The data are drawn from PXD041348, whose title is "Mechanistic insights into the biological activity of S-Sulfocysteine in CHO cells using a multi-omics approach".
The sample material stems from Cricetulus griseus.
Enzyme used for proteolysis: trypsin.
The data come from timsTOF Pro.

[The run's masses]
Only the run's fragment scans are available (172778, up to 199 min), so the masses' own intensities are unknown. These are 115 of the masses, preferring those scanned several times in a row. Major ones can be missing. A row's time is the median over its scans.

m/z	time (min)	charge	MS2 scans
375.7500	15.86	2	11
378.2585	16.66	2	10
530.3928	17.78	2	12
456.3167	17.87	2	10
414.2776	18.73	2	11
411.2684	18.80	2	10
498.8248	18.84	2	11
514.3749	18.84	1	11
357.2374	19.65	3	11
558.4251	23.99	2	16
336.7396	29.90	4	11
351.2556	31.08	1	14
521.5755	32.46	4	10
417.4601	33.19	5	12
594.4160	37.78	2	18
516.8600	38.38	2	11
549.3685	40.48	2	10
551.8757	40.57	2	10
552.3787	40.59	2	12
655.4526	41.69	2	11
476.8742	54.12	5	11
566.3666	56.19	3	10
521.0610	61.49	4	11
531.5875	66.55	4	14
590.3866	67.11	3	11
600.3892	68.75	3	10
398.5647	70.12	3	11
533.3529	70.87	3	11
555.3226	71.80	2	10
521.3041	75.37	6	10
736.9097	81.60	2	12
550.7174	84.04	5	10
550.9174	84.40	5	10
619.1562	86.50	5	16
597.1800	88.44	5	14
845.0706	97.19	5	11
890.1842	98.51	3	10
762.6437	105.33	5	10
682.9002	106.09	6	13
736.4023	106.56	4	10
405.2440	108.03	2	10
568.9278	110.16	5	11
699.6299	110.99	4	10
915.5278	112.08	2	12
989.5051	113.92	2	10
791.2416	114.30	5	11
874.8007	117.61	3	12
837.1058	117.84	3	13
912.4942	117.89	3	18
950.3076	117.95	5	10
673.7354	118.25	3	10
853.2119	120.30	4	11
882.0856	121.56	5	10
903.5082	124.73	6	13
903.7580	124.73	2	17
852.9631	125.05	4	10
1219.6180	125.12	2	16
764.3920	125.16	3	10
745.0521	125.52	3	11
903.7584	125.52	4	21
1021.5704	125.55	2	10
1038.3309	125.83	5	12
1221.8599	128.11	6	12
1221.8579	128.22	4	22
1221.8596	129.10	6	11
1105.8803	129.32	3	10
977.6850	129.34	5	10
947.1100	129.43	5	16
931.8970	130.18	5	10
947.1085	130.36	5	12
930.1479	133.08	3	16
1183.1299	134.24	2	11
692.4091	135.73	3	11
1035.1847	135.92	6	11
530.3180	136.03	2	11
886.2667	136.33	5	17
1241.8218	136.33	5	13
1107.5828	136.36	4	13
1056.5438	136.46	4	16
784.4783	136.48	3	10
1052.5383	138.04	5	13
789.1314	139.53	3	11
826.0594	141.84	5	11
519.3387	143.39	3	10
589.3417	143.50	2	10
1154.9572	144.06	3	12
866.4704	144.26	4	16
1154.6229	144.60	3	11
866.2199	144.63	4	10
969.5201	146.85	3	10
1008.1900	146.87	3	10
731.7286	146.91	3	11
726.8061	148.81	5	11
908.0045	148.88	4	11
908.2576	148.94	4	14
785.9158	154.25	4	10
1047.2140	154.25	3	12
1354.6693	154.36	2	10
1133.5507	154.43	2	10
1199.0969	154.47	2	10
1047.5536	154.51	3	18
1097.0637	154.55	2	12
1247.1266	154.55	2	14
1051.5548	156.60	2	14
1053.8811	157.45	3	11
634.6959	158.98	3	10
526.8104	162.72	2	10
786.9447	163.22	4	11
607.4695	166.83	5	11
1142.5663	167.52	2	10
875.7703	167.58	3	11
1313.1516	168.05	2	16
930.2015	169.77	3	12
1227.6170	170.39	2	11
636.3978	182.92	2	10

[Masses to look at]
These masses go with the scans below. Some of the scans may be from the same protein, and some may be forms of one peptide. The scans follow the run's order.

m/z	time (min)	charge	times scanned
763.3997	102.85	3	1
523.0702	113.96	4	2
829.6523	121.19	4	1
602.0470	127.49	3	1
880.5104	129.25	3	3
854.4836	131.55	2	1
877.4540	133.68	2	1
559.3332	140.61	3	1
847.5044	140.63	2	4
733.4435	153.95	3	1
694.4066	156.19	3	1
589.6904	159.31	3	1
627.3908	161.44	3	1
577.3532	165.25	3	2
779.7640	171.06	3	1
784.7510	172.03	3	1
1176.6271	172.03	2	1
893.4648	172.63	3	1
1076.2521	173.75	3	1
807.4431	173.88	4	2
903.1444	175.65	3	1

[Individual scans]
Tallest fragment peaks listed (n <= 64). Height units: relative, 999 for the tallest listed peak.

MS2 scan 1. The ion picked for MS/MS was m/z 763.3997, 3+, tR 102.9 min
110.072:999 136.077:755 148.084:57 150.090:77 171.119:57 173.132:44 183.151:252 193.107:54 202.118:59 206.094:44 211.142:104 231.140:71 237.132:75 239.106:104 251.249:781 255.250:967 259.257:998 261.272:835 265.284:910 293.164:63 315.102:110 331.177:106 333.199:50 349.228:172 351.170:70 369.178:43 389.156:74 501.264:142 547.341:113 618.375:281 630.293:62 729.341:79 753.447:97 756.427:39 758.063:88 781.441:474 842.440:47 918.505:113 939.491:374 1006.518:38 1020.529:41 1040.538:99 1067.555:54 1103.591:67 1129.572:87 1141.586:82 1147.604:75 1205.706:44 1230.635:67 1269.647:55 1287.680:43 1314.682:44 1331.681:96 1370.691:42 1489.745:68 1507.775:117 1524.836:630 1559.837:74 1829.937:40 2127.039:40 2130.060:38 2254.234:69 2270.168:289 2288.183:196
Assigned peaks:
110.072	H immonium
136.077	Y immonium
781.441	b4
939.491	y7
618.375	b3
2288.183	precursor
547.341	b2
918.505	b5
1040.538	y8
753.447	a4
1331.681	b9-H2O
1141.586	y9
1147.604	b7
1559.837	b11
1489.745	y12-H2O
1230.635	b8-H2O
630.293	y4
1269.647	y10
842.440	y6
1370.691	y11
Potential peptides:
1) (tmtpro)-LEAYHTQTTPLVEYYR - 99%

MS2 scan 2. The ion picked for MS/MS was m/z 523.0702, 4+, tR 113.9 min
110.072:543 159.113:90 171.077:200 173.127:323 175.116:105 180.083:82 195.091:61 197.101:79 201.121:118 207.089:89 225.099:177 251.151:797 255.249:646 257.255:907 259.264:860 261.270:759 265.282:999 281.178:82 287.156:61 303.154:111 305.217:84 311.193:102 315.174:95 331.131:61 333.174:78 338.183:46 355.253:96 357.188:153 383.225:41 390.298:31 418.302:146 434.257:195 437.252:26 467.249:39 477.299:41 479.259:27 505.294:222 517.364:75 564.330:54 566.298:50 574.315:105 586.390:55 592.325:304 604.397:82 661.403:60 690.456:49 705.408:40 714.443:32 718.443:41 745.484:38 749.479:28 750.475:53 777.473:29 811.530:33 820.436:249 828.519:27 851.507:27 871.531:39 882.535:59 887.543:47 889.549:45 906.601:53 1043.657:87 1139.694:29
Assigned peaks:
110.072	H immonium
592.325	b3
820.436	b5
505.294	b2
434.257	b1
574.315	b3-H2O
175.116	y1
1043.657	y6
564.330	a3
906.601	y5
477.299	a2
705.408	b4
749.479	y10(2+)
828.519	y12(2+)
Potential peptides:
1) (tmtpro)-EASIDILHSIVK(tmtpro)R - 99%

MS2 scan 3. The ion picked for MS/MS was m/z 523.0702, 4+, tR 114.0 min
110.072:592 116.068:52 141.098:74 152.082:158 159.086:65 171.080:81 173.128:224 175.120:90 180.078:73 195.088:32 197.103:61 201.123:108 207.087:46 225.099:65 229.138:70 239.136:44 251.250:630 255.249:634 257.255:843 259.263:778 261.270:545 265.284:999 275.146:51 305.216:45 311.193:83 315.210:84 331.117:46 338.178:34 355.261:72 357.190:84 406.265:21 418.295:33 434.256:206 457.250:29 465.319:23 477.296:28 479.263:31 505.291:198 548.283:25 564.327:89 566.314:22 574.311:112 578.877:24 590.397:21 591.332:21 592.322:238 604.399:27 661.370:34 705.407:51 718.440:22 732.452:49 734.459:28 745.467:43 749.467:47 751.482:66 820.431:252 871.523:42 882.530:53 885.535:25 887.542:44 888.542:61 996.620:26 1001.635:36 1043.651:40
Same precursor as scan 2 and at about the same time. Shared peaks include scan 2's b1, b2, b3, b4, b5, y1, y6 and y10(2+).
Assigned peaks:
110.072	H immonium
820.431	b5
592.322	b3
434.256	b1
505.291	b2
574.311	b3-H2O
175.120	y1
564.327	a3
705.407	b4
749.467	y10(2+)
1043.651	y6
338.178	internal LHS
477.296	a2
578.877	y7(2+)
406.265	a1
590.397	y2-NH3
Potential peptides:
1) (tmtpro)-EASIDILHSIVK(tmtpro)R - 99%

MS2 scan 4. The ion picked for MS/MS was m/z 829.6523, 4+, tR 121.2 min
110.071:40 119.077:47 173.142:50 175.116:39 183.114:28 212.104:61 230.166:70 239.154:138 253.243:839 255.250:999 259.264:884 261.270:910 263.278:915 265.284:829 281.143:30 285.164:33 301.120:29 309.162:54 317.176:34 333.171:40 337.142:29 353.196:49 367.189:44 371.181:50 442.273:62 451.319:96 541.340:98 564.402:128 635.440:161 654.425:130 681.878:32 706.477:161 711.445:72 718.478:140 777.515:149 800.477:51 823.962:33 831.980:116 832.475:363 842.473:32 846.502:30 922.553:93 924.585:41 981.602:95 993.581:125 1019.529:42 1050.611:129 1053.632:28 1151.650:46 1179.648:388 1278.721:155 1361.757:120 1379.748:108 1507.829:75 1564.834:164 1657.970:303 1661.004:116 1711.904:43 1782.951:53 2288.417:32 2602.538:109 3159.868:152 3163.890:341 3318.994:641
Assigned peaks: nothing assigned
Potential peptides: no confident match

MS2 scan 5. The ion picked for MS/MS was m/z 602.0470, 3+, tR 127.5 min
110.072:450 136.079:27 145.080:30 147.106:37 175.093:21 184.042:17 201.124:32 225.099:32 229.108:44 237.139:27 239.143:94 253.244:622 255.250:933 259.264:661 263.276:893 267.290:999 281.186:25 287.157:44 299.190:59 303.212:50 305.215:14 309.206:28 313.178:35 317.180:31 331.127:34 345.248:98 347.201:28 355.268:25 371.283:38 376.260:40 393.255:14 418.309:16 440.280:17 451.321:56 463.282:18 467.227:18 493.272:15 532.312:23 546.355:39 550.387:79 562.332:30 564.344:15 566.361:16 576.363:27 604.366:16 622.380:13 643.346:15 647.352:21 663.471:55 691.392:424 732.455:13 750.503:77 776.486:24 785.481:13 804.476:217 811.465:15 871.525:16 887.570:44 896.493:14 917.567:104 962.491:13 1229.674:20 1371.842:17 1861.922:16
Assigned peaks:
110.072	H immonium
691.392	b4
804.476	b5
917.567	b6
550.387	y2
750.503	y4
451.321	y1
663.471	y3
576.363	b3
776.486	a5
463.282	b2
305.215	tag ion
Potential peptides:
1) (tmtpro)-ASIDILHSIVK(tmtpro) - 99%

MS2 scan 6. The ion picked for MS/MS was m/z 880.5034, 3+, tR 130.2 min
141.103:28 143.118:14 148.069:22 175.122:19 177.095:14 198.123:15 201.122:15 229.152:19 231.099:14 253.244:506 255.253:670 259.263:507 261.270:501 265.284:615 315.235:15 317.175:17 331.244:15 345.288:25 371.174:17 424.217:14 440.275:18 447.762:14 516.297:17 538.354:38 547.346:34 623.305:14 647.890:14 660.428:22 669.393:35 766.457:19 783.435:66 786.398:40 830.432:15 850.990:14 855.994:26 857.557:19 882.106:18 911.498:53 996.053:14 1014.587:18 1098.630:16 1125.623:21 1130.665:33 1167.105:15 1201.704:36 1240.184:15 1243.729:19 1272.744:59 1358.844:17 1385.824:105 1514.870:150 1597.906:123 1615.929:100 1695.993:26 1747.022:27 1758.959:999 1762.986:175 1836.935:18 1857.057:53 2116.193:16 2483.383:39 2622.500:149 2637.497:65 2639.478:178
Assigned peaks:
2639.478	precursor
1514.870	b8
1597.906	b9-H2O
1385.824	b7
1615.929	b9
783.435	y4
1272.744	b6
911.498	y5
1857.057	b11
538.354	y2
1201.704	b5
669.393	y3
1130.665	b4
855.994	b10-H2O(2+)
1125.623	y7
Potential peptides:
1) (tmtpro)-K(tmtpro)TYEAALETIQNMSK(tmtpro) - 90%

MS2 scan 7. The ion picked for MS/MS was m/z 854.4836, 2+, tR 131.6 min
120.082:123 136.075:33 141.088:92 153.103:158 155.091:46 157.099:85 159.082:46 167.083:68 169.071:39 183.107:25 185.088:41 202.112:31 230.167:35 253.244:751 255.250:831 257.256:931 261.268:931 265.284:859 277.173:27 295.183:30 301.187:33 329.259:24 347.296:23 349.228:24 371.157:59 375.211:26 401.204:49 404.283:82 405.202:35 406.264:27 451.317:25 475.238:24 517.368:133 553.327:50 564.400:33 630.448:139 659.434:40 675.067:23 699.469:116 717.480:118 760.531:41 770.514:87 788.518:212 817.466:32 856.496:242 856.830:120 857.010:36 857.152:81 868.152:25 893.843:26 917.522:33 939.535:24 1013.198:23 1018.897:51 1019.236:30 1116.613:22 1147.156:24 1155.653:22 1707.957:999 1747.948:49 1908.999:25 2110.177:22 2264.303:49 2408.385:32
Assigned peaks:
1707.957	precursor
856.496	y4
120.082	F immonium
553.327	b2
136.075	Y immonium
564.400	y2
406.264	b1
451.317	y1
1155.653	y7
Potential peptides:
1) (tmtpro)-TFPMAEYLK(tmtpro) - 65%

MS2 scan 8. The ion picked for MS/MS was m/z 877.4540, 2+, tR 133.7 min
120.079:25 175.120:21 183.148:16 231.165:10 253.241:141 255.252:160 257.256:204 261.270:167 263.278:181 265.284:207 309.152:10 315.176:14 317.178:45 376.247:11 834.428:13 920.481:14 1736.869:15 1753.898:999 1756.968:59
Assigned peaks:
1753.898	precursor
120.079	F immonium
175.120	y1
920.481	b6
834.428	y7
376.247	b1
Potential peptides:
1) (tmtpro)-AEGWATPLNGFMR - 85%

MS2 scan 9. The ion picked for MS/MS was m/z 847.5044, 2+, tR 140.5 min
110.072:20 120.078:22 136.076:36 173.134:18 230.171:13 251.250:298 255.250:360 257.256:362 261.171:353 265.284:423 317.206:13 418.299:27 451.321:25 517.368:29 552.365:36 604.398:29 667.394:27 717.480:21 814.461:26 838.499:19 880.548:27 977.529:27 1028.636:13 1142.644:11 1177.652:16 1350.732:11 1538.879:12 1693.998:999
Assigned peaks:
1693.998	precursor
552.365	y2
136.076	Y immonium
517.368	b2
604.398	b3
880.548	b5
977.529	y5
418.299	b1
667.394	y3
814.461	y4
451.321	y1
717.480	b4
838.499	precursor-H2O(2+)
1177.652	y7
1142.644	b7
Potential peptides:
1) (tmtpro)-LVSLYFDTK(tmtpro) - 90%

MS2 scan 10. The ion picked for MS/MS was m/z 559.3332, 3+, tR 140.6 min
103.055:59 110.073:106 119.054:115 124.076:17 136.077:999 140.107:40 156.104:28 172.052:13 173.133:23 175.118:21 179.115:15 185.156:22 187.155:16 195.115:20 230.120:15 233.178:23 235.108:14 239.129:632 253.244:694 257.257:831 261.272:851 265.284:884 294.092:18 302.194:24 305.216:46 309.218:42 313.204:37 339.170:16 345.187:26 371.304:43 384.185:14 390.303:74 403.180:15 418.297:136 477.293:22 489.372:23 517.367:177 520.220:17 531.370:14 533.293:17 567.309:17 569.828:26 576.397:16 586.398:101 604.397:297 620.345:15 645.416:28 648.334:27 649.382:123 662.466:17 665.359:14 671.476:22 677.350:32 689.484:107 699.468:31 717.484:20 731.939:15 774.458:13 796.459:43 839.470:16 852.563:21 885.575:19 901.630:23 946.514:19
Assigned peaks:
136.077	Y immonium
604.397	b3
517.367	b2
418.297	b1
649.382	y3
689.484	a4
390.303	a1
305.216	tag ion
796.459	y4
699.468	b4-H2O
489.372	a2
717.484	b4
576.397	a3
Potential peptides:
1) (tmtpro)-LVSLYFDT(-h2o)K(tmtpro) - 50%
2) (tmtpro)-LVSLYFD(-h2o)TK(tmtpro) - 25%
The doubt is over which residue is modified.

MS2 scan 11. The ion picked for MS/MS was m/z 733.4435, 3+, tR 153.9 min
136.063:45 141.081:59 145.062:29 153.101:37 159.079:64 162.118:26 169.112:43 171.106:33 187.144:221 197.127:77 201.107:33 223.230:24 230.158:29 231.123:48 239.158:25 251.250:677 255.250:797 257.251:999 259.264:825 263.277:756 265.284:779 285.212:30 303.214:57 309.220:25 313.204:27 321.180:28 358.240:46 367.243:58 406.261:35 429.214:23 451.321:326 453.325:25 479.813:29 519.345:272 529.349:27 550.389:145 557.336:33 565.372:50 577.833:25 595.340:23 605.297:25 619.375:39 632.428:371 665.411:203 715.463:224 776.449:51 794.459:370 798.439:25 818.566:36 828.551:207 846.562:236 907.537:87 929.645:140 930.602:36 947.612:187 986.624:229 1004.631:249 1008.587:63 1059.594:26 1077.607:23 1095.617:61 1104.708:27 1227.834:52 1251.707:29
Assigned peaks:
632.428	b3
794.459	y4
451.321	y1
519.345	b2
1004.631	b7
846.562	b5
986.624	b7-H2O
715.463	b4-H2O
828.551	b5-H2O
665.411	y3
947.612	b6
550.389	y2
907.537	y5
1008.587	y6
1095.617	y7
776.449	y4-H2O
818.566	a5
406.261	b1
1251.707	y9
1077.607	y7-H2O
Potential peptides:
1) (tmtpro)-TILTLTGVSTLEDVK(tmtpro) - 99%

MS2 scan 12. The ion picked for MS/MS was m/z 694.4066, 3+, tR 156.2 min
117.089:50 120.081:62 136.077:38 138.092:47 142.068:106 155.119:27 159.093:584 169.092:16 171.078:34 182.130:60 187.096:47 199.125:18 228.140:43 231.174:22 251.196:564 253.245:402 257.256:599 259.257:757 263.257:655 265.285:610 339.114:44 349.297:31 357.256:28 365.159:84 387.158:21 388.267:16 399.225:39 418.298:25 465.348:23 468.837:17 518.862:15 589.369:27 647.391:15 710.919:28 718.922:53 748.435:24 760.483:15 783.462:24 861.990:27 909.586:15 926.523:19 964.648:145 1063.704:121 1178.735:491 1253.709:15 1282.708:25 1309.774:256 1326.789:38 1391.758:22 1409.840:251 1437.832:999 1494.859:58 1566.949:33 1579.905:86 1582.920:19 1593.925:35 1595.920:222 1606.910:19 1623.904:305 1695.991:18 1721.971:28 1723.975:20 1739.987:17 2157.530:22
Assigned peaks:
1437.832	b7
159.093	W immonium
1178.735	b5
1623.904	b8
1309.774	b6
1409.840	a7
1595.920	a8
964.648	b3
1063.704	b4
710.919	b7-NH3(2+)
861.990	b9(2+)
418.298	b1
231.174	y2
1606.910	b8-NH3
Potential peptides:
1) (tmtpro)-INK(tmtpro)VDMQWVQVL - 99%

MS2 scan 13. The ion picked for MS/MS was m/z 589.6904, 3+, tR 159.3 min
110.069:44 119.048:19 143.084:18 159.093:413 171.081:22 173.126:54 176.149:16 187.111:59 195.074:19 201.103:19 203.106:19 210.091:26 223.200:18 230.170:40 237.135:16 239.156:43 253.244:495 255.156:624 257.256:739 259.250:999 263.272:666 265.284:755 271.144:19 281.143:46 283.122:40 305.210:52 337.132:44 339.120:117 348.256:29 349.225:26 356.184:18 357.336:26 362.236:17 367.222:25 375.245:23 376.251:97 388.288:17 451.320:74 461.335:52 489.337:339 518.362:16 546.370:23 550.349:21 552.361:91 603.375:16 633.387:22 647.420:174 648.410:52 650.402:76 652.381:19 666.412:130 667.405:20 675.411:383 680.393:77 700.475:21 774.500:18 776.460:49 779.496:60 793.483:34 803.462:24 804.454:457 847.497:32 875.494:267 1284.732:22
Assigned peaks:
804.454	b4
159.093	W immonium
675.411	b3
489.337	b2
875.494	b5
647.420	a3
666.412	y3
376.251	b1
552.361	y2
451.320	y1
779.496	y4
461.335	a2
648.410	y3-H2O
776.460	a4
847.497	a5
348.256	a1
Potential peptides:
1) (tmtpro)-ALWEALLNTK(tmtpro) - 99%

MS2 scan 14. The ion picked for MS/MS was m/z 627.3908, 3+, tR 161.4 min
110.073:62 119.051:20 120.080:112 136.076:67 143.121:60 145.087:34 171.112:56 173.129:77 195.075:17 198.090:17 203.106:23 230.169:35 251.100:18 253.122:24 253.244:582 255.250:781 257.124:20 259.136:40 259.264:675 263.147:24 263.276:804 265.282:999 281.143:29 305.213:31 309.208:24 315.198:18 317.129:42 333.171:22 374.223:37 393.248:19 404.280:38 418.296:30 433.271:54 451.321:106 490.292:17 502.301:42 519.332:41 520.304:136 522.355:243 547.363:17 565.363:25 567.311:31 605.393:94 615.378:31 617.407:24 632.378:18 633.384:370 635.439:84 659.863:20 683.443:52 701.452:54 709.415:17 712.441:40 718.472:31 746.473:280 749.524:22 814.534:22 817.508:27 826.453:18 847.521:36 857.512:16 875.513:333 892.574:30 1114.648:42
Assigned peaks:
633.384	b3
875.513	b5
746.473	b4
522.355	y2
520.304	b2
451.321	y1
605.393	a3
635.439	y3
433.271	b1
1114.648	b8-H2O
847.521	a5
615.378	b3-H2O
305.213	tag ion
718.472	a4
892.574	y6
Potential peptides:
1) (tmtpro)-QSILELGSLLAK(tmtpro) - 99%

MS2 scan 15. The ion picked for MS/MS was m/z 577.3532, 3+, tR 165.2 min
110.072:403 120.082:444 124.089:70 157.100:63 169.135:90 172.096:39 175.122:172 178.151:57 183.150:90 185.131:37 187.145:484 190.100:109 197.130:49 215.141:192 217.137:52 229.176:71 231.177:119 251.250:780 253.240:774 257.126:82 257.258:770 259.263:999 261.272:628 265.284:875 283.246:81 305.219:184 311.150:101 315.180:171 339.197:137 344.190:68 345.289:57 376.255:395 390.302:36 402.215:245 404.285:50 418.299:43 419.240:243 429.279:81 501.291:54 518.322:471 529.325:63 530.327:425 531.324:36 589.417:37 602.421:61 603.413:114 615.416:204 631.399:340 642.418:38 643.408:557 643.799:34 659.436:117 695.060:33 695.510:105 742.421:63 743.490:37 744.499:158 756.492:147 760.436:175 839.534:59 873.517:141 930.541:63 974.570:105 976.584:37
Assigned peaks:
643.408	b4
120.082	F immonium
530.327	b3
376.255	b1
631.399	y5
402.215	y3-NH3
419.240	y3
615.416	a4
760.436	y6
175.122	y1
756.492	b5
873.517	y7
974.570	y8
742.421	y6-H2O
839.534	b6-H2O
501.291	y4-NH3
Potential peptides:
1) (tmtpro)-APGLITLEIVPFR - 99%

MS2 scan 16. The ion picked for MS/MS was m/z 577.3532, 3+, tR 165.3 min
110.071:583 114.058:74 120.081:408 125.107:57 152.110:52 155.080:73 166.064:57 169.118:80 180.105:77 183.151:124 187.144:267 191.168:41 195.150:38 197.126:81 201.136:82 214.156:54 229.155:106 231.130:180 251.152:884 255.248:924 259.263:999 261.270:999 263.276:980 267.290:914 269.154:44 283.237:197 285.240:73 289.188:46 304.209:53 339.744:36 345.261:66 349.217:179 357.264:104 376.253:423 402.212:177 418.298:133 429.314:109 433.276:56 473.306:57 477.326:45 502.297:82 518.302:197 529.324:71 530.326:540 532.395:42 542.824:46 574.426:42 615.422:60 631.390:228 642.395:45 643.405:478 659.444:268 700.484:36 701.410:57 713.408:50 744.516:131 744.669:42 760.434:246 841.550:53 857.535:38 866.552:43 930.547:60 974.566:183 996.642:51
The same precursor as scan 15 and at about the same time. The peaks in common include scan 15's b1, b3, b4, y5, y6 and y8.
Assigned peaks:
530.326	b3
643.405	b4
376.253	b1
120.081	F immonium
760.434	y6
631.390	y5
518.302	y4
974.566	y8
402.212	y3-NH3
473.306	b2
857.535	b6
Potential peptides:
1) (tmtpro)-APGLITLEIVPFR - 99%

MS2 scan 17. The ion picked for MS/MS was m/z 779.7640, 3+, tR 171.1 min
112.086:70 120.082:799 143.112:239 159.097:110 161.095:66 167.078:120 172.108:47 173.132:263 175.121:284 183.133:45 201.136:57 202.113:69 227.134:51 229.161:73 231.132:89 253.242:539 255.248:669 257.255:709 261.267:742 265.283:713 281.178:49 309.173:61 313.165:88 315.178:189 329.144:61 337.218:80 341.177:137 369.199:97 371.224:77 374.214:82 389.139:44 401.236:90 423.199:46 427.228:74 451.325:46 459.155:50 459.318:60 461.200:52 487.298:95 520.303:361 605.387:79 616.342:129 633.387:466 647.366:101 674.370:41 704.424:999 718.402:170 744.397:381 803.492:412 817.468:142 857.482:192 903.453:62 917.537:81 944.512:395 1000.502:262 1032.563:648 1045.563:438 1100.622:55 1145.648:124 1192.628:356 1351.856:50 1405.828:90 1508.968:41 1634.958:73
Assigned peaks:
704.424	b4
120.082	F immonium
1032.563	b7
633.387	b3
1045.563	y10
803.492	b5
944.512	y9
744.397	y7
520.303	b2
1192.628	y11
175.121	y1
857.482	y8
616.342	y6
1145.648	b8
487.298	y5
374.214	y4
917.537	b6
605.387	a3
112.086	R-NH3 immonium
329.144	internal VND
Potential peptides:
1) (tmtpro)-SQLAVNDIFTSLQEIAGAR - 99%

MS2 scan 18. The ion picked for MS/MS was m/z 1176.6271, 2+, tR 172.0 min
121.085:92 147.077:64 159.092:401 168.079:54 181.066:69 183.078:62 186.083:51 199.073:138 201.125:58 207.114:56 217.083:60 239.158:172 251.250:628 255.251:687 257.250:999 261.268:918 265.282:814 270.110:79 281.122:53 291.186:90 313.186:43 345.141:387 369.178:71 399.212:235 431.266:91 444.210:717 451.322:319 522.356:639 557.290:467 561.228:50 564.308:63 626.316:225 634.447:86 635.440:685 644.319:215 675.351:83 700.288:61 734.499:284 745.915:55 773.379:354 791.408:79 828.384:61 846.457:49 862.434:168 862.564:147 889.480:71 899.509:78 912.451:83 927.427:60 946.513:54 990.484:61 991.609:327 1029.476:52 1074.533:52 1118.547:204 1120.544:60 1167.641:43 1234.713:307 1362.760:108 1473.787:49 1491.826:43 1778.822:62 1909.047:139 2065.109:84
Assigned peaks:
444.210	b5
635.440	y3
522.356	y2
557.290	b6
159.092	W immonium
345.141	b4
773.379	b8-H2O
991.609	y6
451.322	y1
1234.713	y8
734.499	y4
626.316	b7-H2O
644.319	b7
1118.547	b11
862.434	b9
862.564	y5
1909.047	y14
199.073	b2-H2O
1362.760	y9
2065.109	y16
791.408	b8
270.110	b3-H2O
889.480	y13-H2O(2+)
990.484	b10
217.083	b2
201.125	internal LS
745.915	y10(2+)
946.513	y14-NH3(2+)
1473.787	y10-NH3
846.457	y12-NH3(2+)
1167.641	precursor-H2O(2+)
Potential peptides:
1) (ac)-SSAGVLSFAQQGWEQVLAK(tmtpro) - 99%

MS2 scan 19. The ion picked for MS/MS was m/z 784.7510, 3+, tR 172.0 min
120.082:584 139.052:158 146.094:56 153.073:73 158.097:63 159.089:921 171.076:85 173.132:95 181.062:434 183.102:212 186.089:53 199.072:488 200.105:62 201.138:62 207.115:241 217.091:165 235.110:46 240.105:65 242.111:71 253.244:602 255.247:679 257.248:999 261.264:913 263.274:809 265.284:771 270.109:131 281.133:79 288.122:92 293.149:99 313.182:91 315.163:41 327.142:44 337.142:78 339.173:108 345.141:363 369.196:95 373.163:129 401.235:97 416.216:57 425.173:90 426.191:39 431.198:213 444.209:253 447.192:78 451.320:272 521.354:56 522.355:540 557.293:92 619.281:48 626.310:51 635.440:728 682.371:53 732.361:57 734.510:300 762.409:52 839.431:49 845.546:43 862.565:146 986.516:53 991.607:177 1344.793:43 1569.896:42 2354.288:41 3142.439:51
The same neutral mass as scan 18, at another charge and at about the same time. Recurring here: that scan's b5, b6, y1, y2, y3, y4, y5 and y6.
Assigned peaks:
159.089	W immonium
635.440	y3
120.082	F immonium
522.355	y2
199.072	b2-H2O
345.141	b4
734.510	y4
451.320	y1
444.209	b5
991.607	y6
862.565	y5
270.109	b3-H2O
288.122	b3
557.293	b6
416.216	a5
626.310	b7-H2O
845.546	y5-NH3
Potential peptides:
1) (ac)-SSAGVLSFAQQGWEQVLAK(tmtpro) - 99%

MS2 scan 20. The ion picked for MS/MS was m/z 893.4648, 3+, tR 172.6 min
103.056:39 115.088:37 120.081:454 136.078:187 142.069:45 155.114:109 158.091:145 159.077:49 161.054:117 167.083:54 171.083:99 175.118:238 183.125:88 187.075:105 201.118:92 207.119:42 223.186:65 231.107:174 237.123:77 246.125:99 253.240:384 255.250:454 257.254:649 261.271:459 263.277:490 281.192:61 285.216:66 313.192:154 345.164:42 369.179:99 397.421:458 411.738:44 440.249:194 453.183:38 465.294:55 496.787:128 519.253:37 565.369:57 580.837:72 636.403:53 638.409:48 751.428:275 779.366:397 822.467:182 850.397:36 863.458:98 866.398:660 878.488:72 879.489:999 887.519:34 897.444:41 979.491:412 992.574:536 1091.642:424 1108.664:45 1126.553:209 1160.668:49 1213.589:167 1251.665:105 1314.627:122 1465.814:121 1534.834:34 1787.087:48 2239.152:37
Assigned peaks:
879.489	b6
866.398	y7
992.574	b7
120.081	F immonium
1091.642	b8
979.491	y8
779.366	y6
751.428	b4
175.118	y1
1126.553	y9
136.078	Y immonium
822.467	b5
1213.589	y10
158.091	y1-NH3
1314.627	y11
1465.814	b11
1251.665	b9
565.369	b2
636.403	b3
519.253	y4
1534.834	b12-H2O
Potential peptides:
1) (tmtpro)-LFADAGLVC(cam)ITSFISPYTQDR - 99%

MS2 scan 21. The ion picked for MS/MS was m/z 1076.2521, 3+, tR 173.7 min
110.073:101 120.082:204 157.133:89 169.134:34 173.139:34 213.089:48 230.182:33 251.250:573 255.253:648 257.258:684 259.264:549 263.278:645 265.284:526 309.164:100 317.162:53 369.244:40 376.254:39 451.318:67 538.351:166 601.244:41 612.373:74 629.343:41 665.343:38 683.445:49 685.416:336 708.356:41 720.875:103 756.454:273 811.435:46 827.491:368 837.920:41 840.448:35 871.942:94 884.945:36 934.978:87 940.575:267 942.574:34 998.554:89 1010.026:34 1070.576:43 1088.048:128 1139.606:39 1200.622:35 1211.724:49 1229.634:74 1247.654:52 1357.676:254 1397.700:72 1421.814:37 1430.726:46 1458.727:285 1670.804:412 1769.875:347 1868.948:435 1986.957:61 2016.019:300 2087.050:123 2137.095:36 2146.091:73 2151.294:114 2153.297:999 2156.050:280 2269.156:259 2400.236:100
Assigned peaks:
1868.948	b15
1670.804	b13
827.491	y5
1769.875	b14
685.416	y3
2016.019	b16
1458.727	b11
2156.050	b18-H2O
756.454	y4
940.575	y6
2269.156	b19-H2O
1357.676	b10
120.082	F immonium
538.351	y2
2087.050	b17
110.073	H immonium
2400.236	b20
998.554	b7
934.978	b15(2+)
1229.634	b9
612.373	b3
451.318	y1
1211.724	y9
1430.726	a11
1070.576	precursor-NH3(3+)
1200.622	b20(2+)
Potential peptides:
1) (tmtpro)-GIHSAIDAC(cam)QTPDVVFASILAAFSK(tmtpro) - 99%

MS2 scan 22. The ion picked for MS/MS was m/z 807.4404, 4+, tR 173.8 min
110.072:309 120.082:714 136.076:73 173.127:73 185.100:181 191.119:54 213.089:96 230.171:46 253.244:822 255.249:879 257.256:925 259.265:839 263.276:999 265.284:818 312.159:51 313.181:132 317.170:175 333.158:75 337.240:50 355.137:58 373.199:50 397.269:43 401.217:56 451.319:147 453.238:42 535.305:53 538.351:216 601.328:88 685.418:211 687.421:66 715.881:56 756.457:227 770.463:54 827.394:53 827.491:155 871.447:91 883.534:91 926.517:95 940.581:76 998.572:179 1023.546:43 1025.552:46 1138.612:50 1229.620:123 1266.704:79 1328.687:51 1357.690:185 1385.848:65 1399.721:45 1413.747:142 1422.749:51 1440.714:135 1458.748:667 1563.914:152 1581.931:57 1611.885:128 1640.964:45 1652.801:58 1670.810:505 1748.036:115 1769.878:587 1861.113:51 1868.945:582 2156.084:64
The same neutral mass as scan 21, in a different charge state and at about the same time. Shared peaks include scan 21's b14, b15, y1, y2, y3, y4, y5 and y6.
Assigned peaks:
120.082	F immonium
1458.748	b11
1769.878	b14
1868.945	b15
1670.810	b13
110.072	H immonium
756.457	y4
538.351	y2
685.418	y3
1357.690	b10
998.572	b7
827.491	y5
451.319	y1
1440.714	b11-H2O
1229.620	b9
213.089	internal PD
926.517	y15-H2O(2+)
883.534	b6
940.581	y6
2156.084	b18-H2O
1652.801	b13-H2O
770.463	b5
535.305	b8(2+)
827.394	b13-NH3(2+)
Potential peptides:
1) (tmtpro)-GIHSAIDAC(cam)QTPDVVFASILAAFSK(tmtpro) - 99%

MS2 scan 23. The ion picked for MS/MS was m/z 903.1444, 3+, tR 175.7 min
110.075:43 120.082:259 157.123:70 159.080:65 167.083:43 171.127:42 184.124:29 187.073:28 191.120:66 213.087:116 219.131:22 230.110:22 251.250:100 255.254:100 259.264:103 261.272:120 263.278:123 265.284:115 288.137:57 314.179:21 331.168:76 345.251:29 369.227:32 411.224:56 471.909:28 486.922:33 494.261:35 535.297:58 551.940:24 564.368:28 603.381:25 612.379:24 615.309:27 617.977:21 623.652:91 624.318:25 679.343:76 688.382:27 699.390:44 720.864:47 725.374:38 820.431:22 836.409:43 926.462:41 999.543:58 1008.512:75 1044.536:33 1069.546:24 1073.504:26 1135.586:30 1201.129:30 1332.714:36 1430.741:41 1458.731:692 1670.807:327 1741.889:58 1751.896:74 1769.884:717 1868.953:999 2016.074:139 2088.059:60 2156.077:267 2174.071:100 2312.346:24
Compared with scan 22, this peptide measures about 519.32 Da lighter. Shared peaks include that scan's b8(2+), b11, b13, b14 and b15.
Assigned peaks:
1868.953	b15
1769.884	b14
1458.731	b11
1670.807	b13
2156.077	b18-H2O
120.082	F immonium
213.087	internal PD
2174.071	b18
679.343	b10(2+)
1008.512	b16(2+)
1751.896	b14-H2O
535.297	b8(2+)
1741.889	a14
411.224	internal PDVV
720.864	b11-H2O(2+)
1430.741	a11
926.462	b15-NH3(2+)
1332.714	y13-H2O
1135.586	b19-NH3(2+)
187.073	internal DA
615.309	b9(2+)
612.379	b3
Potential peptides:
1) (tmtpro)-GIHSAIDAC(cam)QTPDVVFASILAAF - 75%

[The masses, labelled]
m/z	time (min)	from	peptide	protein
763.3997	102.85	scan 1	(tmtpro)-LEAYHTQTTPLVEYYR	Ak2
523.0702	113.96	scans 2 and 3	(tmtpro)-EASIDILHSIVK(tmtpro)R	Psmd11
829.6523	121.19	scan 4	unassigned	-
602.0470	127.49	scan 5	(tmtpro)-ASIDILHSIVK(tmtpro)	Psmd11
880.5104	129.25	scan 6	(tmtpro)-K(tmtpro)TYEAALETIQNMSK(tmtpro)	Psmd11
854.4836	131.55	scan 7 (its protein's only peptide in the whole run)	(tmtpro)-TFPMAEYLK(tmtpro) (uncertain)	Replication factor C subunit 2 (G3HLP3), if the peptide is right (rests on one peptide)
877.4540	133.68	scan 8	(tmtpro)-AEGWATPLNGFMR	Bifunctional 3'-phosphoadenosine 5'-phosphosulfate synthase 1 (A0A9J7HAI8)
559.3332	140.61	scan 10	(tmtpro)-LVSLYFDT(-h2o)K(tmtpro) (only a guess)	Psmd11, if the peptide is right
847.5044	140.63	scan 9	(tmtpro)-LVSLYFDTK(tmtpro)	Psmd11
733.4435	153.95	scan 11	(tmtpro)-TILTLTGVSTLEDVK(tmtpro)	Glycerol-3-phosphate phosphatase (G3HBR6)
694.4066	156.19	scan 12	(tmtpro)-INK(tmtpro)VDMQWVQVL	Bifunctional 3'-phosphoadenosine 5'-phosphosulfate synthase 1 (A0A9J7HAI8)
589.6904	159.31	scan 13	(tmtpro)-ALWEALLNTK(tmtpro)	Scfd2
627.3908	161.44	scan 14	(tmtpro)-QSILELGSLLAK(tmtpro)	Psmd11
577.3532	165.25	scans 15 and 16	(tmtpro)-APGLITLEIVPFR	Bifunctional 3'-phosphoadenosine 5'-phosphosulfate synthase 1 (A0A9J7HAI8)
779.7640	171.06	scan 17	(tmtpro)-SQLAVNDIFTSLQEIAGAR	Scfd2
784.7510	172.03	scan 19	(ac)-SSAGVLSFAQQGWEQVLAK(tmtpro)	Scfd2
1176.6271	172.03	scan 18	(ac)-SSAGVLSFAQQGWEQVLAK(tmtpro)	Scfd2
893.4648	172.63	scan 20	(tmtpro)-LFADAGLVC(cam)ITSFISPYTQDR	Bifunctional 3'-phosphoadenosine 5'-phosphosulfate synthase 1 (A0A9J7HAI8)
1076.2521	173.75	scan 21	(tmtpro)-GIHSAIDAC(cam)QTPDVVFASILAAFSK(tmtpro)	Ak2
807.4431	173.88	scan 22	(tmtpro)-GIHSAIDAC(cam)QTPDVVFASILAAFSK(tmtpro)	Ak2
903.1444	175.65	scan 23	(tmtpro)-GIHSAIDAC(cam)QTPDVVFASILAAF (uncertain)	Ak2, if the peptide is right

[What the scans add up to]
- Scans 1, 21 and 22: 2 peptides of Adenylate kinase 2, mitochondrial (Ak2, A0A9J7FF76). These scans cover residues 187-202 and 205-229 of its 239 residues. Scan 23 may belong here too.
- Scans 2, 3, 5, 6, 9 and 14: 5 peptides of 26S proteasome non-ATPase regulatory subunit 11 (Psmd11, A0A8C2M5J1). These scans cover residues 21-33, 48-59, 133-141 and 395-409 of its 422 residues. Scan 10 may belong here too.
- Scans 8, 12, 15, 16 and 20: 4 peptides of Bifunctional 3'-phosphoadenosine 5'-phosphosulfate synthase 1 (LOC100762413, A0A9J7HAI8). These scans cover residues 119-139, 259-283 and 549-561 of its 628 residues.
- Scans 13, 17, 18 and 19: 3 peptides of Sec1 family domain containing 2 (Scfd2, A0A8C2M026). These scans cover residues 2-20, 342-351 and 533-551 of its 684 residues.